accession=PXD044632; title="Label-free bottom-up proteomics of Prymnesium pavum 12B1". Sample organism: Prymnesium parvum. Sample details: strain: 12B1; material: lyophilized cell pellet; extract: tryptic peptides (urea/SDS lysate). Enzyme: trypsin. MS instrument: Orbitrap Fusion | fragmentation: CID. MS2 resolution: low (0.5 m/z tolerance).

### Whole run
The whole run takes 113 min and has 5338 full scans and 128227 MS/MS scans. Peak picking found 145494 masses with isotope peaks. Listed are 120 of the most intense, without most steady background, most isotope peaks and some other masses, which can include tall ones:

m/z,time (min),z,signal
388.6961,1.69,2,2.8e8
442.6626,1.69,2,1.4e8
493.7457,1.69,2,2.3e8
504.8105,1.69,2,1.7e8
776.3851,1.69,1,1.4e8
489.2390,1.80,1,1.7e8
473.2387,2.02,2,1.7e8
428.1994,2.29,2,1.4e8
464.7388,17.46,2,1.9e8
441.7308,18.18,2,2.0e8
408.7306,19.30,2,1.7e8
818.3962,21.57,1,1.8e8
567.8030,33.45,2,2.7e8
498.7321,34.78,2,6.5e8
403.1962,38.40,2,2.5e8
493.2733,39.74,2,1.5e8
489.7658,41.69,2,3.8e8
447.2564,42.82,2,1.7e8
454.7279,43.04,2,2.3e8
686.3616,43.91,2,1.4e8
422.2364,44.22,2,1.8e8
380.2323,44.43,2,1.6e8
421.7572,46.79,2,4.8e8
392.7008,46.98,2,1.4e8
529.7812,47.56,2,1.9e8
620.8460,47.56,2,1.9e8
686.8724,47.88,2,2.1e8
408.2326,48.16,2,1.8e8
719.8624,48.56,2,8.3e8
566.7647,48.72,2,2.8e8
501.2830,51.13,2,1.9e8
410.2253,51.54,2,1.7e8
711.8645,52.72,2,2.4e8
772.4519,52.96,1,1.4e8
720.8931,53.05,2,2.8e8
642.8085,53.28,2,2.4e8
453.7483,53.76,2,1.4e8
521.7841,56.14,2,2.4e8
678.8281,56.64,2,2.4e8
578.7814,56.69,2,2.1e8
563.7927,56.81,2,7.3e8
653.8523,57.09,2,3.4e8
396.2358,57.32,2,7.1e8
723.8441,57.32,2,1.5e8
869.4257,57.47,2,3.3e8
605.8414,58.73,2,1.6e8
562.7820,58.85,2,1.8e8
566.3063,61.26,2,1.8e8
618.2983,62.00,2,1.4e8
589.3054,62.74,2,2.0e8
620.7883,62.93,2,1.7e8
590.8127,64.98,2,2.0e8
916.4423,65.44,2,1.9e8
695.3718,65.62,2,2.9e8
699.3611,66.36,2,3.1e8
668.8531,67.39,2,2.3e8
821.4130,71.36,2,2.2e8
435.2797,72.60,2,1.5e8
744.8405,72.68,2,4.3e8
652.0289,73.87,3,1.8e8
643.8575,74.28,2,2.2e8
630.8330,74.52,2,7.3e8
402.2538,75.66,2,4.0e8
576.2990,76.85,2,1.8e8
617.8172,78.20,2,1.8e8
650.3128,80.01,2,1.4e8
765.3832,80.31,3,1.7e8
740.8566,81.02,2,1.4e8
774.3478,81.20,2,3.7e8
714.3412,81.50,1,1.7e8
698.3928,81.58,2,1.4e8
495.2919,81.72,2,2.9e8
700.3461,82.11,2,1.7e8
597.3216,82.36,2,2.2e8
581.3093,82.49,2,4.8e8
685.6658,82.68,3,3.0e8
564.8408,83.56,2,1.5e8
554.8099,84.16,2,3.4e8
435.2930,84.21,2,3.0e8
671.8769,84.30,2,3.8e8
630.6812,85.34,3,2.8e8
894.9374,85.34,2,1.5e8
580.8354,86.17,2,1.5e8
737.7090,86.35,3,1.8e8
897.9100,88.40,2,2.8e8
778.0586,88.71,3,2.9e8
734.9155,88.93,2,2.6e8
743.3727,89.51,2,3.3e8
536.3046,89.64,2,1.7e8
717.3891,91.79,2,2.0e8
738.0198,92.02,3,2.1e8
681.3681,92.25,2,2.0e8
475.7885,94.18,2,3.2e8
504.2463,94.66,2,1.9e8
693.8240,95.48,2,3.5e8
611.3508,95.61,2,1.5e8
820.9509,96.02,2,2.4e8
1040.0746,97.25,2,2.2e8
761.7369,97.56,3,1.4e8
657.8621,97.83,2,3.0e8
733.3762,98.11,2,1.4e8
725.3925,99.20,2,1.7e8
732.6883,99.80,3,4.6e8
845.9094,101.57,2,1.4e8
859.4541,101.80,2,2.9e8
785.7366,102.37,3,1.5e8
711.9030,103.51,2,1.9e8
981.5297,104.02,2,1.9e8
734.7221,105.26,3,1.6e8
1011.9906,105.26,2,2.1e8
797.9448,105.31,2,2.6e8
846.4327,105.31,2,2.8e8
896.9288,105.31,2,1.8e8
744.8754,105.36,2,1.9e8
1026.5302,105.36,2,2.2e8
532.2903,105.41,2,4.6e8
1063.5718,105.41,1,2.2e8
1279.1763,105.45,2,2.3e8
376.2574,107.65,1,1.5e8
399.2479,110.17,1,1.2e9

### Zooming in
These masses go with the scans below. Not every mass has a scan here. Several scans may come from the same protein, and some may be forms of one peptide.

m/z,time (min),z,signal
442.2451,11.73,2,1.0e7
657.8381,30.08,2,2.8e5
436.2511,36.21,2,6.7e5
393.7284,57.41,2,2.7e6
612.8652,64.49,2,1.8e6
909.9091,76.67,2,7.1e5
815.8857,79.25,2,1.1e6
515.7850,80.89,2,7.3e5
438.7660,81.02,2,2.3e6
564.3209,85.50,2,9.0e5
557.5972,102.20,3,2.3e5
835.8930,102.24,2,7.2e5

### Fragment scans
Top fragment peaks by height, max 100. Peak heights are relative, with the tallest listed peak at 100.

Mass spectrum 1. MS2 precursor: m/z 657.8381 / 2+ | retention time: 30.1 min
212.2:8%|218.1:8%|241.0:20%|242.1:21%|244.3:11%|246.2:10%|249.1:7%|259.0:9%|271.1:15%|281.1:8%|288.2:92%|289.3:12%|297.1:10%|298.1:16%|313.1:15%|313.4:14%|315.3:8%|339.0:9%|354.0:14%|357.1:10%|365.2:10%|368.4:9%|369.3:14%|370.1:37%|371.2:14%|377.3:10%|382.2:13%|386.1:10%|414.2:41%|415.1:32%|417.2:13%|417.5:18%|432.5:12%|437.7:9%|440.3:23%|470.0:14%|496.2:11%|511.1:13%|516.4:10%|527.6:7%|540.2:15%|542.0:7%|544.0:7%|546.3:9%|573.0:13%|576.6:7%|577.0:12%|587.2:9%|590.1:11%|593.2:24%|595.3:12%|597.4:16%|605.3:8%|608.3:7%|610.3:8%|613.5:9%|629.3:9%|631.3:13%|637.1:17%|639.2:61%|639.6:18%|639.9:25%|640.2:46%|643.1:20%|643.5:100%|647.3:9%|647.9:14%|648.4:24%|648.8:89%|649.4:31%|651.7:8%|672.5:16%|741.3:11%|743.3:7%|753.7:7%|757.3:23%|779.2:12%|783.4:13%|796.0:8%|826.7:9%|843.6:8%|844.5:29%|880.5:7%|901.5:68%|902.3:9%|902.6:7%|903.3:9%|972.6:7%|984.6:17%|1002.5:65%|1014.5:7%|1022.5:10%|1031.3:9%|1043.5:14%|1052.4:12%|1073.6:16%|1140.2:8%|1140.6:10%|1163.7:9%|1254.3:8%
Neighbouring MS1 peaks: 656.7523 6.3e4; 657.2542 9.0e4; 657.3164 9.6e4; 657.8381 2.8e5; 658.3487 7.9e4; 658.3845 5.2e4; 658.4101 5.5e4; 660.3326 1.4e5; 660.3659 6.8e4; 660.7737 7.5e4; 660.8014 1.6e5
Marked peaks: 643.5 y6 | 648.8 parent-H2O 2+ | 901.5 y9 | 1002.5 y10 | 414.2 b5 | 844.5 y8 | 757.3 y7 | 242.1 b3 | 1073.6 y11 | 672.5 b8 | 540.2 b7-H2O | 313.1 b4 | 573.0 y12 2+ | 1140.6 b13 | 246.2 y2 | 386.1 a5 | 546.3 y5
Sequences that fit:
#1 GIAATGSNPNSVAR, probability 99%

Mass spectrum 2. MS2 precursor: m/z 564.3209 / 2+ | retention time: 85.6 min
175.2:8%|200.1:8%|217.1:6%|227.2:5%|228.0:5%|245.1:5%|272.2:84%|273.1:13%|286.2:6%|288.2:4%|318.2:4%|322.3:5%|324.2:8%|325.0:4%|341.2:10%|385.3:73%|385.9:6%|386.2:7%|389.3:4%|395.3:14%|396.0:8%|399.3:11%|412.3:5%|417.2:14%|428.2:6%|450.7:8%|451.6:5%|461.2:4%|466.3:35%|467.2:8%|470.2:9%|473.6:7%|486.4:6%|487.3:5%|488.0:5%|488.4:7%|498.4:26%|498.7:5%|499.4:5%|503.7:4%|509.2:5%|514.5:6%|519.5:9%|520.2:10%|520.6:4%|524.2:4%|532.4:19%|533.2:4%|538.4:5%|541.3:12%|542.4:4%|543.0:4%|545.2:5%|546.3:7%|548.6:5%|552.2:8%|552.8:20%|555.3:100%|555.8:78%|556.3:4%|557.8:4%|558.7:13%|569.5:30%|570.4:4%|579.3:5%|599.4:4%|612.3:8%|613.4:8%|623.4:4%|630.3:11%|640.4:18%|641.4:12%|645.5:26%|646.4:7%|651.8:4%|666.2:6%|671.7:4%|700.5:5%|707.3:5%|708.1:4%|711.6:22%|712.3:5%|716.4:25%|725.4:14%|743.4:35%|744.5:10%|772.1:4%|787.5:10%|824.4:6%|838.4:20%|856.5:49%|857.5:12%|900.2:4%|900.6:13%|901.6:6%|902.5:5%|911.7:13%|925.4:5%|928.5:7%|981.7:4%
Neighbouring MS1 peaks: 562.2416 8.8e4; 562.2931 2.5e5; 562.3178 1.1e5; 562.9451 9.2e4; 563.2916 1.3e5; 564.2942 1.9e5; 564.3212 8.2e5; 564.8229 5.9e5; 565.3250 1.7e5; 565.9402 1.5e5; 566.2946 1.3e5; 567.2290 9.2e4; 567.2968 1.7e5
Marked peaks: 555.3 parent-H2O 2+ | 272.2 y2 | 385.3 y3 | 856.5 b9 | 743.4 b8 | 569.5 y5 | 498.4 y4 | 838.4 b9-H2O | 640.4 y6 | 725.4 b8-H2O | 417.2 b4 | 857.5 b9 isotope | 541.3 b6-H2O | 399.3 b4-H2O | 630.3 b7 | 744.5 b8 isotope | 470.2 b5-H2O | 612.3 b7-H2O | 175.2 y1 | 488.4 b5 | 217.1 b2 | 286.2 b3-H2O | 623.4 y6-NH3 | 542.4 b6-H2O isotope | 389.3 a4 | 570.4 y5 isotope
Sequences that fit:
#1 SESIAAALLPR, probability 99%

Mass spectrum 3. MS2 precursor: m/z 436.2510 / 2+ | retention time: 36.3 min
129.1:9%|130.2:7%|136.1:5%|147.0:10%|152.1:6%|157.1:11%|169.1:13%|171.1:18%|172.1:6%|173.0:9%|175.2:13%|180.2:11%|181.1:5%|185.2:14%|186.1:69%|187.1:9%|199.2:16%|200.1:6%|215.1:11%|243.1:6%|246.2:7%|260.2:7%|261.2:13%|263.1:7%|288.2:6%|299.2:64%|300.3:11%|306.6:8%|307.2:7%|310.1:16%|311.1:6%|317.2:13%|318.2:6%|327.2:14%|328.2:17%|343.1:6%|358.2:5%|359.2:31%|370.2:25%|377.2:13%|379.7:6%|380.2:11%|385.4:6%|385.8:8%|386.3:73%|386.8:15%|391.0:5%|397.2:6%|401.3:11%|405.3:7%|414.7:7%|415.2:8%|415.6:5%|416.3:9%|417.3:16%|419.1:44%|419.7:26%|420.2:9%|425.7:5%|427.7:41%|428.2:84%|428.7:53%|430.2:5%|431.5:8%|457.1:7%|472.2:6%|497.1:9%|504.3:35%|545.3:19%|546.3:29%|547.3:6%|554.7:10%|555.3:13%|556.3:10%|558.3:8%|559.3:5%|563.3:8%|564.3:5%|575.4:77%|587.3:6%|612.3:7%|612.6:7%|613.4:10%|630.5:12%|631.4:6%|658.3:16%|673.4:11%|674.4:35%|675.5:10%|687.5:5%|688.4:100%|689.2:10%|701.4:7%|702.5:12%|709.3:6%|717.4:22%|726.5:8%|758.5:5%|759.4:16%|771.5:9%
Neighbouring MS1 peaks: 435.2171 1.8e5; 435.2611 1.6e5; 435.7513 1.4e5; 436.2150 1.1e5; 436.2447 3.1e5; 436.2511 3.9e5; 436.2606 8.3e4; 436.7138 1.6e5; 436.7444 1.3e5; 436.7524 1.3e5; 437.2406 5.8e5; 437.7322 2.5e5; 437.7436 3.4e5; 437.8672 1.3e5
Marked peaks: 299.2 y3-H2O | 545.3 y5 | 171.1 b2 | 327.2 b4 | 175.2 y1 | 317.2 y3 | 555.3 b6 | 157.1 y1-H2O | 416.3 y4 | 246.2 y2 | 701.4 y7 | 758.5 y8
Sequences that fit:
#1 LGGVEVAAR, probability 90%

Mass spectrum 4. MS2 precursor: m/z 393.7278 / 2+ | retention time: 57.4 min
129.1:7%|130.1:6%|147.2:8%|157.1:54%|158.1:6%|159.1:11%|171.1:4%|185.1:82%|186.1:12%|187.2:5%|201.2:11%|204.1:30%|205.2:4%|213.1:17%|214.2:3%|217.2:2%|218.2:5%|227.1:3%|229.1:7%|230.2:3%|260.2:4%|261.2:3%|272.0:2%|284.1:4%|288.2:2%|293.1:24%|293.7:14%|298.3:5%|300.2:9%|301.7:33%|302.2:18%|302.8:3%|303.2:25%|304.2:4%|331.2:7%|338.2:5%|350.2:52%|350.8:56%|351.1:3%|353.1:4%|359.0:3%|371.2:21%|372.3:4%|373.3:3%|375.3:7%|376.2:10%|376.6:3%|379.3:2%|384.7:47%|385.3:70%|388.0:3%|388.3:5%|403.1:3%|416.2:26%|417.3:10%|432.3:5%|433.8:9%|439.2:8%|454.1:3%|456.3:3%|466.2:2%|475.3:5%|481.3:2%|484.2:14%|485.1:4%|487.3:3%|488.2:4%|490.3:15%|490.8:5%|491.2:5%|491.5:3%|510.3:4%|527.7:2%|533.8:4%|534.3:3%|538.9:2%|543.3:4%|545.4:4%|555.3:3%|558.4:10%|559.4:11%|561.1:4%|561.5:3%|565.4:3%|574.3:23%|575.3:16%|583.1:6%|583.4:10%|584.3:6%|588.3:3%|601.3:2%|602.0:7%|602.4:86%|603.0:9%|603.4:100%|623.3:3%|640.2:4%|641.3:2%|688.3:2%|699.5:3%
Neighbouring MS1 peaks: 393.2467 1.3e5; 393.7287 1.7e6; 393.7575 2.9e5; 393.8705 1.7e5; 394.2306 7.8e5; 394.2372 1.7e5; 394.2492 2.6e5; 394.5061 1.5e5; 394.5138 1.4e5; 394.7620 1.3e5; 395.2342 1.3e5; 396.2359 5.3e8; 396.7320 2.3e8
Marked peaks: 602.4 y5 | 185.1 b2 | 157.1 a2 | 350.2 y6 2+ | 384.7 parent-H2O 2+ | 301.7 y5 2+ | 204.1 y2 | 416.2 y4 | 303.2 y3 | 371.2 b3 | 484.2 b4 | 159.1 immonium W | 417.3 y4 isotope | 583.4 b5 | 147.2 y1 | 129.1 y1-H2O | 640.2 b6 | 485.1 b4 isotope | 372.3 b3 isotope | 353.1 b3-H2O | 565.4 b5-H2O | 699.5 y6 | 641.3 b6 isotope
Sequences that fit:
#1 SPWLVGK, probability 99%

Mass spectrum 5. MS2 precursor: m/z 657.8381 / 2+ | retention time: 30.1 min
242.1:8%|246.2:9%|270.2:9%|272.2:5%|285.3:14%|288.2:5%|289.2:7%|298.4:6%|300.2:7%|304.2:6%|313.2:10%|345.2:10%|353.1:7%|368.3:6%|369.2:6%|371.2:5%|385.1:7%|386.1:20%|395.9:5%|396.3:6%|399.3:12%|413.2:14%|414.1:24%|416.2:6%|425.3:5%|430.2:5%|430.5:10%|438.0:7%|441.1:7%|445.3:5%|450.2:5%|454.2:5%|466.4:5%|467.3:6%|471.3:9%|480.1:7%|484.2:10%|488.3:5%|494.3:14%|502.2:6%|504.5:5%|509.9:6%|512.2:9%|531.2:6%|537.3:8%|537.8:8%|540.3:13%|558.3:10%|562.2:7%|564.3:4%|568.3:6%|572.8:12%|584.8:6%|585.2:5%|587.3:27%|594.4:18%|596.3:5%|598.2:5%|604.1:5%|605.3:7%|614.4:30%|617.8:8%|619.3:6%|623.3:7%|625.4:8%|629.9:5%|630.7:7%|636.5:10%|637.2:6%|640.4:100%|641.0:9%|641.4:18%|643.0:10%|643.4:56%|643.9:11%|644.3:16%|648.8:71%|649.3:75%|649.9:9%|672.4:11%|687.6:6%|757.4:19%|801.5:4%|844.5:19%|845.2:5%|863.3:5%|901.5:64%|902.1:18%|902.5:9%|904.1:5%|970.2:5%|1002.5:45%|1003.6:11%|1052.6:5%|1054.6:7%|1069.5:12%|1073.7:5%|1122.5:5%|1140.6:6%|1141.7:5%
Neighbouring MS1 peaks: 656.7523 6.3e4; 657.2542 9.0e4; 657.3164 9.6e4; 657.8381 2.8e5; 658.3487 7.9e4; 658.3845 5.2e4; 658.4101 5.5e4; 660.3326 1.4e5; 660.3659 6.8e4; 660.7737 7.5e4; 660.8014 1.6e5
Same precursor as scan 1 and at about the same time. Recurring here: that scan's b13, y2, y6, y7, y8, y9, y10 and y12 2+.
Marked peaks: 648.8 parent-H2O 2+ | 901.5 y9 | 643.4 y6 | 1002.5 y10 | 757.4 y7 | 844.5 y8 | 285.3 a4 | 540.3 b7-H2O | 572.8 y12 2+ | 1069.5 b12 | 672.4 b8 | 1003.6 y10 isotope | 345.2 y3 | 558.3 b7 | 313.2 b4 | 471.3 b6 | 246.2 y2 | 537.3 y11 2+ | 242.1 b3 | 625.4 y6-H2O | 396.3 b5-H2O | 1140.6 b13 | 1052.6 b12-NH3 | 1122.5 b13-H2O | 1141.7 b13 isotope
Sequences that fit:
#1 GIAATGSNPNSVAR, probability 99%

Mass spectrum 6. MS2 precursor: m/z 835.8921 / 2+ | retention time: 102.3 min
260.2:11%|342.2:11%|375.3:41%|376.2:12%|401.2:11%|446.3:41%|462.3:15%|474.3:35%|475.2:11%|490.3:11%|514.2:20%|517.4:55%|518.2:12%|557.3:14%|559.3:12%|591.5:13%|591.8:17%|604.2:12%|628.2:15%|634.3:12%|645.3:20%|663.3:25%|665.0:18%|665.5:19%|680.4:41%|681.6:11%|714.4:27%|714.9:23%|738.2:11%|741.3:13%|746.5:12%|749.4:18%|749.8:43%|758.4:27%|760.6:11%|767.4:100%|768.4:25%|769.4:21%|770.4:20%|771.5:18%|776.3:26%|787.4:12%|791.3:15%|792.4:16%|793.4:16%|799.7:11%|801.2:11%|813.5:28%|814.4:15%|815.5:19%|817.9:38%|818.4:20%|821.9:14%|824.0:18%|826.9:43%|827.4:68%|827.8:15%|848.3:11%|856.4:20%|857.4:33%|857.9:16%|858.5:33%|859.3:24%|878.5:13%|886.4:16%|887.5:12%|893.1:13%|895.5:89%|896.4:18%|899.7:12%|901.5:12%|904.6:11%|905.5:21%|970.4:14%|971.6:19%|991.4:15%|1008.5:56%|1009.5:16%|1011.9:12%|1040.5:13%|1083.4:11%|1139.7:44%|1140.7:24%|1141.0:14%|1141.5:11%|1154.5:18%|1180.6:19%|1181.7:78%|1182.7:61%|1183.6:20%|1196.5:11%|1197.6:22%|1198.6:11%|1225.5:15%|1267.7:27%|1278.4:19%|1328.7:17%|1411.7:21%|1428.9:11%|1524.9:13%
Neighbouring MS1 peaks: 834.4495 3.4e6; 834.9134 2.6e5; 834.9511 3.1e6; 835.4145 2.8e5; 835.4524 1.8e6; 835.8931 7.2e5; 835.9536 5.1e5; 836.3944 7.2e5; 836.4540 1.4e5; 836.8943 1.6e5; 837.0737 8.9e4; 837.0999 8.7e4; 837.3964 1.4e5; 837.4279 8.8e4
Marked peaks: 767.4 y7 | 895.5 y8 | 1008.5 y9 | 517.4 y5 | 1139.7 y10 | 749.8 y13 2+ | 826.9 parent-H2O 2+ | 680.4 y6 | 375.3 y3 | 446.3 y4 | 758.4 b7-H2O | 1267.7 y11 | 714.4 y12 2+ | 776.3 b7 | 663.3 b6 | 768.4 y7 isotope | 1140.7 y10 isotope | 1411.7 b13 | 514.2 b5-H2O | 645.3 b6-H2O | 1154.5 b10 | 749.4 y7-H2O | 896.4 y8 isotope | 1009.5 y9 isotope | 886.4 b8-H2O | 991.4 b9 | 1225.5 b11 | 1524.9 b14 | 878.5 y8-NH3 | 518.2 y5 isotope | 634.3 y11 2+ | 260.2 y2 | 681.6 y6 isotope
Sequences that fit:
#1 ATAC[Carbamidomethyl]QMLQSYAADLK, probability 99%

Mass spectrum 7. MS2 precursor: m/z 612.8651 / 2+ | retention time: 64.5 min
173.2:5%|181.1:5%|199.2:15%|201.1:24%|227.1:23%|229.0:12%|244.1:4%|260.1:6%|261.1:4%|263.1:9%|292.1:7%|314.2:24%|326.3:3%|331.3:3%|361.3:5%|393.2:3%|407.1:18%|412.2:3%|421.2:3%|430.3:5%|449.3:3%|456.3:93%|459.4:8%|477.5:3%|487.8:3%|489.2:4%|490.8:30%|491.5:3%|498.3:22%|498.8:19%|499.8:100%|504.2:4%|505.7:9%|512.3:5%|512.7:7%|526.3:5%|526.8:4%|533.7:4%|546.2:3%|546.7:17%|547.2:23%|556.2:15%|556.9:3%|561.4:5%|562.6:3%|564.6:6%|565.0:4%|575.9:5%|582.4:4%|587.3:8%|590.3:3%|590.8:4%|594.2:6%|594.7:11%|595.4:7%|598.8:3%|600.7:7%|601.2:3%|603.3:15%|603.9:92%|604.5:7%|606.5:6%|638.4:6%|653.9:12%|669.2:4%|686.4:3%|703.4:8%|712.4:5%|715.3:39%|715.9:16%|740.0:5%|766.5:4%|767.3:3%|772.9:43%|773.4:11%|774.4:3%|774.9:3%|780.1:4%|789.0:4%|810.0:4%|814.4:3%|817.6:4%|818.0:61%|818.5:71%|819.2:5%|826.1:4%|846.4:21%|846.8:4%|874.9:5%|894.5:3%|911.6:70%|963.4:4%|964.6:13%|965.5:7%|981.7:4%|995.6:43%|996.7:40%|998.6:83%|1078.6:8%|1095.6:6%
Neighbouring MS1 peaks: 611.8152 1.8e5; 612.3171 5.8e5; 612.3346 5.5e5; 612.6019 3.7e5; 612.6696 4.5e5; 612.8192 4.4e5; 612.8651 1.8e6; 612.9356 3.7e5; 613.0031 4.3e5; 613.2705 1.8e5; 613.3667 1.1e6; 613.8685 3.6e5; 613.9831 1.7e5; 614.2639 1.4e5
Marked peaks: 499.8 y9 2+ | 456.3 y8 2+ | 603.9 parent-H2O 2+ | 998.6 y9 | 911.6 y8 | 314.2 b3 | 227.1 b2 | 199.2 a2 | 556.2 y10 2+ | 587.3 y5 | 1078.6 b10 | 459.4 y4 | 638.4 b6 | 260.1 y2 | 766.5 b7 | 331.3 y3 | 686.4 y6 | 814.4 y7 | 393.2 b4-H2O
Sequences that fit:
#1 LLSPQVQQALK, probability 99%

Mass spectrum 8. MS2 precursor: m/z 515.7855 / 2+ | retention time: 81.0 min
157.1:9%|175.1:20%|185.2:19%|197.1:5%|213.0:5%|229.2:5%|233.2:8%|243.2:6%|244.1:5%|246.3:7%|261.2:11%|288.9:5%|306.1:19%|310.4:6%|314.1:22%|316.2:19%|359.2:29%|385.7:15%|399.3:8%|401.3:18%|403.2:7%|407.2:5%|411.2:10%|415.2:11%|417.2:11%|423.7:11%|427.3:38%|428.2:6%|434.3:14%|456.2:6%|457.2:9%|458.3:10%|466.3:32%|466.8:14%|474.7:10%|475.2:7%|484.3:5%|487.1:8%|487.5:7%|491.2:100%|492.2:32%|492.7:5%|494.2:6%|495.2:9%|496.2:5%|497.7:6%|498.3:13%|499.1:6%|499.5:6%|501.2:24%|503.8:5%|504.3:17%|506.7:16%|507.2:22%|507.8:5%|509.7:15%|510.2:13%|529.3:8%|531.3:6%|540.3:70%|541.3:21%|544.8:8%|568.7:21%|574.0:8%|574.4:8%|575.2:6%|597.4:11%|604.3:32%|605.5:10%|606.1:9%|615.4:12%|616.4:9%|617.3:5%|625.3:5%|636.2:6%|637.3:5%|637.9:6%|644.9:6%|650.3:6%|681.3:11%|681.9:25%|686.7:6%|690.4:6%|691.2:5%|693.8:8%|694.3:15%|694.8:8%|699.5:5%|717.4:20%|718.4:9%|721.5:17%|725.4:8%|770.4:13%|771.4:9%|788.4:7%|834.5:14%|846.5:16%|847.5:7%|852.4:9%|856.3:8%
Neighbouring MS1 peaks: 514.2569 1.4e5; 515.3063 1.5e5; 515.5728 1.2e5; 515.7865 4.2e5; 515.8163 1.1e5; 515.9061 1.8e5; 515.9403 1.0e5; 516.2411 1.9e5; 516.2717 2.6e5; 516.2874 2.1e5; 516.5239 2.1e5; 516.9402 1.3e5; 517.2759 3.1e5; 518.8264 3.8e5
Marked peaks: 491.2 y4 | 540.3 b5 | 427.3 b4 | 492.2 y4 isotope | 604.3 y5 | 359.2 y6 2+ | 314.1 b3 | 541.3 b5 isotope | 717.4 y6 | 175.1 y1 | 185.2 b2 | 306.1 y2 | 846.5 y7 | 506.7 parent-H2O 2+ | 434.3 y3 | 423.7 y7 2+ | 597.4 b6 | 417.2 y3-NH3 | 605.5 y5 isotope | 718.4 y6 isotope | 157.1 a2 or y1-H2O | 725.4 b7 | 399.3 a4 | 847.5 y7 isotope | 428.2 b4 isotope
Sequences that fit:
#1 ALELLGQMR, probability 99%

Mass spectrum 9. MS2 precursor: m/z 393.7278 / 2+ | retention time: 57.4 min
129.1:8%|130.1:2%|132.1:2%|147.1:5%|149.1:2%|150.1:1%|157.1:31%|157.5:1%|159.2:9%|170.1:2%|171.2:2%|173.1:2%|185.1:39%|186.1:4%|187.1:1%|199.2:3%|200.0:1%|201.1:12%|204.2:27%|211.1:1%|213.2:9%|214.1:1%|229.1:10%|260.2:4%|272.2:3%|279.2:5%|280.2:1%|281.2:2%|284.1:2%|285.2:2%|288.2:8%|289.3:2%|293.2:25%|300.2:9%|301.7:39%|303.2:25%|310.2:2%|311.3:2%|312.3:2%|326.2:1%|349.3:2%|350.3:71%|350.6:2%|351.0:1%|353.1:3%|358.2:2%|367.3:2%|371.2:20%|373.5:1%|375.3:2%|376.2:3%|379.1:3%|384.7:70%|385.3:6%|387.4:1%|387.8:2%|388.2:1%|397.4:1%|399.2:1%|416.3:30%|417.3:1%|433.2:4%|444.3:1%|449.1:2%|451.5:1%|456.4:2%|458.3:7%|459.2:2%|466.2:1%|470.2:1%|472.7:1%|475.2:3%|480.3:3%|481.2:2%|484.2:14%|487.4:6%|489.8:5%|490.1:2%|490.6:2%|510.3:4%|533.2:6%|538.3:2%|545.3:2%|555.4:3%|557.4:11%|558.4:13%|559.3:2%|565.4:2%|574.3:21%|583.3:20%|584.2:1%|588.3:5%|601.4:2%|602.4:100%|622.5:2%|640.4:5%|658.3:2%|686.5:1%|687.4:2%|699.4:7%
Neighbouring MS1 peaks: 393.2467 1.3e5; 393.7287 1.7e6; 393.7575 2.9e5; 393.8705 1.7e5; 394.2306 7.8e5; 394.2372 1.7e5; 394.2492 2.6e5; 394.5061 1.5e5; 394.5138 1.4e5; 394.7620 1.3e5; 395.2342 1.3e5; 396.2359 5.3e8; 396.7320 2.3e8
Same precursor as scan 4 and at about the same time. The peaks in common include scan 4's y1, y2, y3, y4, y5, y5 2+, y6 and y6 2+.
Marked peaks: 602.4 y5 | 350.3 y6 2+ | 384.7 parent-H2O 2+ | 185.1 b2 | 301.7 y5 2+ | 157.1 a2 | 416.3 y4 | 204.2 y2 | 303.2 y3 | 583.3 b5 | 371.2 b3 | 484.2 b4 | 159.2 immonium W | 129.1 y1-H2O | 699.4 y6 | 640.4 b6 | 147.1 y1 | 555.4 a5 | 353.1 b3-H2O | 584.2 b5 isotope | 417.3 y4 isotope
Sequences that fit:
#1 SPWLVGK, probability 99%

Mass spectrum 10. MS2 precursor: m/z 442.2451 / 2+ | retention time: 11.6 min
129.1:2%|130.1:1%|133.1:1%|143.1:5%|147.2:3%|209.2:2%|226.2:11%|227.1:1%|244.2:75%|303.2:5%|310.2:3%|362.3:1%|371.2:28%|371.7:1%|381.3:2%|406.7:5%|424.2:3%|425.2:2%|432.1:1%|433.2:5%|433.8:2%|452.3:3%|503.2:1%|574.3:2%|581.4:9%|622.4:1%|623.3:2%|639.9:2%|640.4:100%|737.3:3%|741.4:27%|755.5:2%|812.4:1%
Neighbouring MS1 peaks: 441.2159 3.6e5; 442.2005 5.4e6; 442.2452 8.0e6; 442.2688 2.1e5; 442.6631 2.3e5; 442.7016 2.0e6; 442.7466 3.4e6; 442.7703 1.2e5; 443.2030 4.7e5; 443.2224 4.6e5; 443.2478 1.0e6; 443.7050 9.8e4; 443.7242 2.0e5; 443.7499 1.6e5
Marked peaks: no ion series assigned
Sequences that fit: unassigned

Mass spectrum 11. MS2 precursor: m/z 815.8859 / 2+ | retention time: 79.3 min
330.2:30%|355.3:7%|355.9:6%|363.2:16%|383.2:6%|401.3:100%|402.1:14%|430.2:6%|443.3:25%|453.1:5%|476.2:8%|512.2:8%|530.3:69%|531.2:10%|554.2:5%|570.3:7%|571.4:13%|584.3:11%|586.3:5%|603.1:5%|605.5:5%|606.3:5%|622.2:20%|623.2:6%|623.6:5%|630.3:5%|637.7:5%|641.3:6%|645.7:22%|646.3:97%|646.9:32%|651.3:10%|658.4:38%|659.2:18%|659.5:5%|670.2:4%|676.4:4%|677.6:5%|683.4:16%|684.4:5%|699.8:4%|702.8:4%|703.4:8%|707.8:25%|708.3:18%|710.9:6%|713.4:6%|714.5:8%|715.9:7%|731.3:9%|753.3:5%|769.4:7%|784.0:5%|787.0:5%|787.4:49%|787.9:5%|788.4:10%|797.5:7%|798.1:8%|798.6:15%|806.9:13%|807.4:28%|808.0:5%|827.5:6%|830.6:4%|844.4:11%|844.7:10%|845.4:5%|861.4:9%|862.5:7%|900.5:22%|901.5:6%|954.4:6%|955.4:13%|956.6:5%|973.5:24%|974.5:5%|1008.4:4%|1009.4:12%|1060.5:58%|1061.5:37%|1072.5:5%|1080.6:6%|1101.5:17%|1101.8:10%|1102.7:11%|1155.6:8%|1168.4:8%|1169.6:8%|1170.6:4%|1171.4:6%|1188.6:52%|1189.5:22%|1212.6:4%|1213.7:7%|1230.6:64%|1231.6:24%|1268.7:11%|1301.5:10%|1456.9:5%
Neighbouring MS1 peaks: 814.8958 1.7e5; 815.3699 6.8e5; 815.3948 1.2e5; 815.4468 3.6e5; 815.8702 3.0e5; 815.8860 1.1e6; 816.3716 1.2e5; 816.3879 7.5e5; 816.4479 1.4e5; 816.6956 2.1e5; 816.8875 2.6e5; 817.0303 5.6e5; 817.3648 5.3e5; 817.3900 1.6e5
Marked peaks: 401.3 y3 | 530.3 y4 | 1230.6 b10 | 1060.5 y8 | 1188.6 y9 | 787.4 y6 | 658.4 y5 | 1061.5 y8 isotope | 330.2 b3 | 443.3 b4 | 707.8 y11 2+ | 1231.6 b10 isotope | 973.5 b8 | 900.5 y7 | 1189.5 y9 isotope | 659.2 y5 isotope | 1101.5 b9 | 402.1 y3 isotope | 571.4 b5 | 955.4 b8-H2O | 806.9 parent-H2O 2+ | 844.4 b7 | 651.3 y10 2+ | 531.2 y4 isotope | 731.3 b6 | 703.4 a6 | 769.4 y6-H2O | 827.5 b7-NH3 | 901.5 y7 isotope | 641.3 y5-NH3 | 713.4 b6-H2O | 383.2 y3-H2O | 554.2 b5-NH3 | 974.5 b8 isotope | 1212.6 b10-H2O
Sequences that fit:
#1 SELLQC[Carbamidomethyl]IEQEPER, probability 99%

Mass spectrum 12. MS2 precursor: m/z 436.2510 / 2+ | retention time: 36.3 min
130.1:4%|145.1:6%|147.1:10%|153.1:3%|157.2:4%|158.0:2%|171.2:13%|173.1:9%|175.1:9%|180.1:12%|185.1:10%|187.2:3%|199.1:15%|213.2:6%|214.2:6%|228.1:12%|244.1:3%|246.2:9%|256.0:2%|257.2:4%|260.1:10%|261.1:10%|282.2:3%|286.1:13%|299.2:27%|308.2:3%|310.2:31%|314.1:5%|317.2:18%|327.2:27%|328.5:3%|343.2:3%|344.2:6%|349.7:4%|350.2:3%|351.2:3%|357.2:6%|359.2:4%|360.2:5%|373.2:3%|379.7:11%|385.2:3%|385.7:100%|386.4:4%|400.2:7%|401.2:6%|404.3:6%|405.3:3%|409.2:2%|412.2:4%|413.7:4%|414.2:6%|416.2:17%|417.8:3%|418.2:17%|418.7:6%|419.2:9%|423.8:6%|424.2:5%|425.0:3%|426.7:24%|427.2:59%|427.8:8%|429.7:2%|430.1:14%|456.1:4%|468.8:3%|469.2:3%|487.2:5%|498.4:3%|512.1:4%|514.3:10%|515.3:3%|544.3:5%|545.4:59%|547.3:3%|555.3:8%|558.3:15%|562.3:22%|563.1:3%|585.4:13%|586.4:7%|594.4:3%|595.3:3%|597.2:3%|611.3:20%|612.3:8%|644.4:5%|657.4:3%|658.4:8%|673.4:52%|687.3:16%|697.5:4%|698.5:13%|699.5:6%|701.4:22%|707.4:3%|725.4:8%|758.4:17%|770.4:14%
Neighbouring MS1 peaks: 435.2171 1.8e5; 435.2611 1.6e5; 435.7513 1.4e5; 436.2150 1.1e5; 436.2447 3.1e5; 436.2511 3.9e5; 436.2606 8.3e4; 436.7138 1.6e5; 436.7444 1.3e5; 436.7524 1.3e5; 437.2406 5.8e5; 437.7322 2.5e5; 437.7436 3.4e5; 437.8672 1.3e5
The same precursor as scan 3 and at about the same time. Shared peaks include that scan's b6, y1, y2, y3, y4, y5, y7 and y8.
Marked peaks: 545.4 y5 | 427.2 parent-H2O 2+ | 327.2 b4 | 299.2 y3-H2O or a4 | 701.4 y7 | 317.2 y3 | 416.2 y4 | 758.4 y8 | 171.2 b2 | 228.1 b3 | 379.7 y8 2+ | 175.1 y1 | 246.2 y2 | 555.3 b6 | 644.4 y6 | 157.2 y1-H2O | 153.1 b2-H2O
Sequences that fit:
#1 LGGVEVAAR, probability 99%

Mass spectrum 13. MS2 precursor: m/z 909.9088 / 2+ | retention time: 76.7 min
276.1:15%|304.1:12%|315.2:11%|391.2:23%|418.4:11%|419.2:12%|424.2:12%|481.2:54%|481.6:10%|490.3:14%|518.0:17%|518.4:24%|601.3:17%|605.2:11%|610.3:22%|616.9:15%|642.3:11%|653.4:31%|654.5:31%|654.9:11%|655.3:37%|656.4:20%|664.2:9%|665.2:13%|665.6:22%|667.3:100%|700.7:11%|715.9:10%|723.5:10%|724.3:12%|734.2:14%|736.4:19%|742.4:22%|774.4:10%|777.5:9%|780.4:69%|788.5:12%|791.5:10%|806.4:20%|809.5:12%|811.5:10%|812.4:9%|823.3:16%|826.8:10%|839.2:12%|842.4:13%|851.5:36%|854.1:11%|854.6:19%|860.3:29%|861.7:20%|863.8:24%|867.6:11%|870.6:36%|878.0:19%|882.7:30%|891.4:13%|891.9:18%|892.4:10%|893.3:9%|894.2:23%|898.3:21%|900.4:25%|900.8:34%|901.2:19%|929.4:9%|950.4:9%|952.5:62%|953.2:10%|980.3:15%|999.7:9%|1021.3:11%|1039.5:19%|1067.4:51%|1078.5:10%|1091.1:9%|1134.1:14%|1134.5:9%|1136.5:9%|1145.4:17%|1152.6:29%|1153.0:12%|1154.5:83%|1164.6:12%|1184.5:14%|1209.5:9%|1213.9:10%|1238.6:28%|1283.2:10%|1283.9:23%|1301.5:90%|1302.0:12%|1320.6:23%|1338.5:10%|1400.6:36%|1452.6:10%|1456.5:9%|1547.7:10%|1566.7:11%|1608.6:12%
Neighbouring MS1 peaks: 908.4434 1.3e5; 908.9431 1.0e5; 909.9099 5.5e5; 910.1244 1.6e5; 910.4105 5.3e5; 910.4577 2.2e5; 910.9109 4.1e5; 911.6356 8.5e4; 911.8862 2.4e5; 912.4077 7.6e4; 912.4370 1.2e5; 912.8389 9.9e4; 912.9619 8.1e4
Marked peaks: 667.3 y7 | 1301.5 y13 | 1154.5 y12 | 780.4 y8 | 952.5 y10 | 481.2 y5 | 1067.4 y11 | 1400.6 y14 | 851.5 y9 | 900.8 parent-H2O 2+ | 1152.6 b11 | 518.4 b5 | 391.2 a4 | 1320.6 b13-H2O | 610.3 y6 | 1039.5 b10 | 490.3 a5 | 665.2 b6 | 424.2 y4 | 724.3 a7 | 419.2 b4 | 774.4 y15 2+ | 1547.7 y15 | 1452.6 b15 | 1136.5 y12-H2O | 1209.5 b12 | 950.4 b9-H2O | 1134.5 b11-H2O
Sequences that fit:
#1 VGDFVM[Oxidation]SDTALGEGGYGK, probability 99%

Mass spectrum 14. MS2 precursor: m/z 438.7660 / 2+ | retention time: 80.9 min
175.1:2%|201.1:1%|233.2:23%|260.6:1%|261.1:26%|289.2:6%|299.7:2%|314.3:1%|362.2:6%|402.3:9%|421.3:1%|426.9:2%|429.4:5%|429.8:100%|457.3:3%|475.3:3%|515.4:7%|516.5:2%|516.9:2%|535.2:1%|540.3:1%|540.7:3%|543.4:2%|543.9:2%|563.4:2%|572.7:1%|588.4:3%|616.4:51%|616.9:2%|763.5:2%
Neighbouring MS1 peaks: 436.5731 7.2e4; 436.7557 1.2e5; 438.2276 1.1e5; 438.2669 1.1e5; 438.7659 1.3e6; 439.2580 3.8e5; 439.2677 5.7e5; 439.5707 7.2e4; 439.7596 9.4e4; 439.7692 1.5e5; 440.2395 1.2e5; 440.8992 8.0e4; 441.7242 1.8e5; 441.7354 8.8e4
Marked peaks: 429.8 parent-H2O 2+ | 616.4 y5 | 261.1 b2 | 233.2 a2 | 402.3 y3 | 515.4 y4 | 362.2 b3 | 289.2 y2 | 457.3 b4-H2O | 475.3 b4 | 588.4 b5 | 763.5 y6 | 299.7 y5-H2O 2+ | 516.5 y4 isotope | 175.1 y1
Sequences that fit:
#1 LFTLLNR, probability 99%

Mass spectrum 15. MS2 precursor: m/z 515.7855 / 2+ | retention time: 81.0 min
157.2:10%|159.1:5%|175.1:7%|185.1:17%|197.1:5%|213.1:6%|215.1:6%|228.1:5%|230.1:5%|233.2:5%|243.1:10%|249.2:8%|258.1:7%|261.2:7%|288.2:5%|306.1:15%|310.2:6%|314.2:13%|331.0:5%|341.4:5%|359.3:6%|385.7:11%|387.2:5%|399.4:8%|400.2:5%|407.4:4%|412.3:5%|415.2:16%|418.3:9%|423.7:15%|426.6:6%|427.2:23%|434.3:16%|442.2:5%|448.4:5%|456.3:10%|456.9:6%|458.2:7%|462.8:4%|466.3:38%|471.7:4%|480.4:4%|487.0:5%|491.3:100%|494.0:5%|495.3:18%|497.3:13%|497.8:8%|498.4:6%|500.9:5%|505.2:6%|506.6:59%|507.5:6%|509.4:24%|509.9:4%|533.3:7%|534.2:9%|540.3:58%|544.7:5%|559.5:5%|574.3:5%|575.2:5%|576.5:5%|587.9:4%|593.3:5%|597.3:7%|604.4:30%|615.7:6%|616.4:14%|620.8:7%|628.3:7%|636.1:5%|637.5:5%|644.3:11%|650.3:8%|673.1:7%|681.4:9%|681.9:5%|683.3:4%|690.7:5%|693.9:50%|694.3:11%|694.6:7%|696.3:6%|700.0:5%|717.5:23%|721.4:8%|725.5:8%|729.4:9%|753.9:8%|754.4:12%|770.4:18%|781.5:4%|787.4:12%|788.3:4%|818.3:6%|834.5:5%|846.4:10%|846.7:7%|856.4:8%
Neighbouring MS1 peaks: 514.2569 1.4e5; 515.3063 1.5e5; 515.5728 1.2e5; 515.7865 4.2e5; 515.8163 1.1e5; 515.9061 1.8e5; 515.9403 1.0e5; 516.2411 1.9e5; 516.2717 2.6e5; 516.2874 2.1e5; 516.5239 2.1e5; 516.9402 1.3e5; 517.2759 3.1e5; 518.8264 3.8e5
Same precursor as scan 8 and at about the same time. The peaks in common include that scan's y1, y2, y3, y4, y5, y6, y7 and y7 2+.
Marked peaks: 491.3 y4 | 506.6 parent-H2O 2+ | 540.3 b5 | 604.4 y5 | 427.2 b4 | 717.5 y6 | 185.1 b2 | 434.3 y3 | 306.1 y2 | 423.7 y7 2+ | 314.2 b3 | 157.2 a2 | 846.4 y7 | 725.5 b7 | 856.4 b8 | 175.1 y1 | 597.3 b6
Sequences that fit:
#1 ALELLGQMR, probability 99%

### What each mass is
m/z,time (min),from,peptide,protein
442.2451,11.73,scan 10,unlabelled,-
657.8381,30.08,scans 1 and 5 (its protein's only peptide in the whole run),GIAATGSNPNSVAR,Uncharacterized protein (A0AB34IZS3) (rests on one peptide)
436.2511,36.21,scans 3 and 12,LGGVEVAAR,Uncharacterized protein (A0AB34IK74)
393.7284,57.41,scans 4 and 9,SPWLVGK,non-specific serine/threonine protein kinase (A0AB34J0D7)
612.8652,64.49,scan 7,LLSPQVQQALK,Importin N-terminal domain-containing protein (A0AB34J0Z6)
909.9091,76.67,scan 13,VGDFVM[Oxidation]SDTALGEGGYGK,non-specific serine/threonine protein kinase (A0AB34J0D7)
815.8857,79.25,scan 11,SELLQC[Carbamidomethyl]IEQEPER,Importin N-terminal domain-containing protein (A0AB34J0Z6)
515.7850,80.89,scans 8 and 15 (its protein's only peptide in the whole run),ALELLGQMR,PROP1-like PPR domain-containing protein (A0AB34JIE6) (rests on one peptide)
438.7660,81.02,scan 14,LFTLLNR,Importin N-terminal domain-containing protein (A0AB34J0Z6)
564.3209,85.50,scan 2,SESIAAALLPR,Importin N-terminal domain-containing protein (A0AB34J0Z6)
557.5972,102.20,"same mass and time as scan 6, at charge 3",ATAC[Carbamidomethyl]QMLQSYAADLK,Importin N-terminal domain-containing protein (A0AB34J0Z6)
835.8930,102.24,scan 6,ATAC[Carbamidomethyl]QMLQSYAADLK,Importin N-terminal domain-containing protein (A0AB34J0Z6)

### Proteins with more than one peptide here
- Scans 2, 6, 7, 11 and 14: 5 peptides of Importin N-terminal domain-containing protein (AB1Y20_006547, A0AB34J0Z6). These scans cover residues 295-318, 710-716, 895-909 and 1211-1221 of its 1326 residues.
- Scans 4, 9 and 13: 2 peptides of non-specific serine/threonine protein kinase (AB1Y20_006682, A0AB34J0D7). These scans cover residues 31-48 and 304-310 of its 391 residues.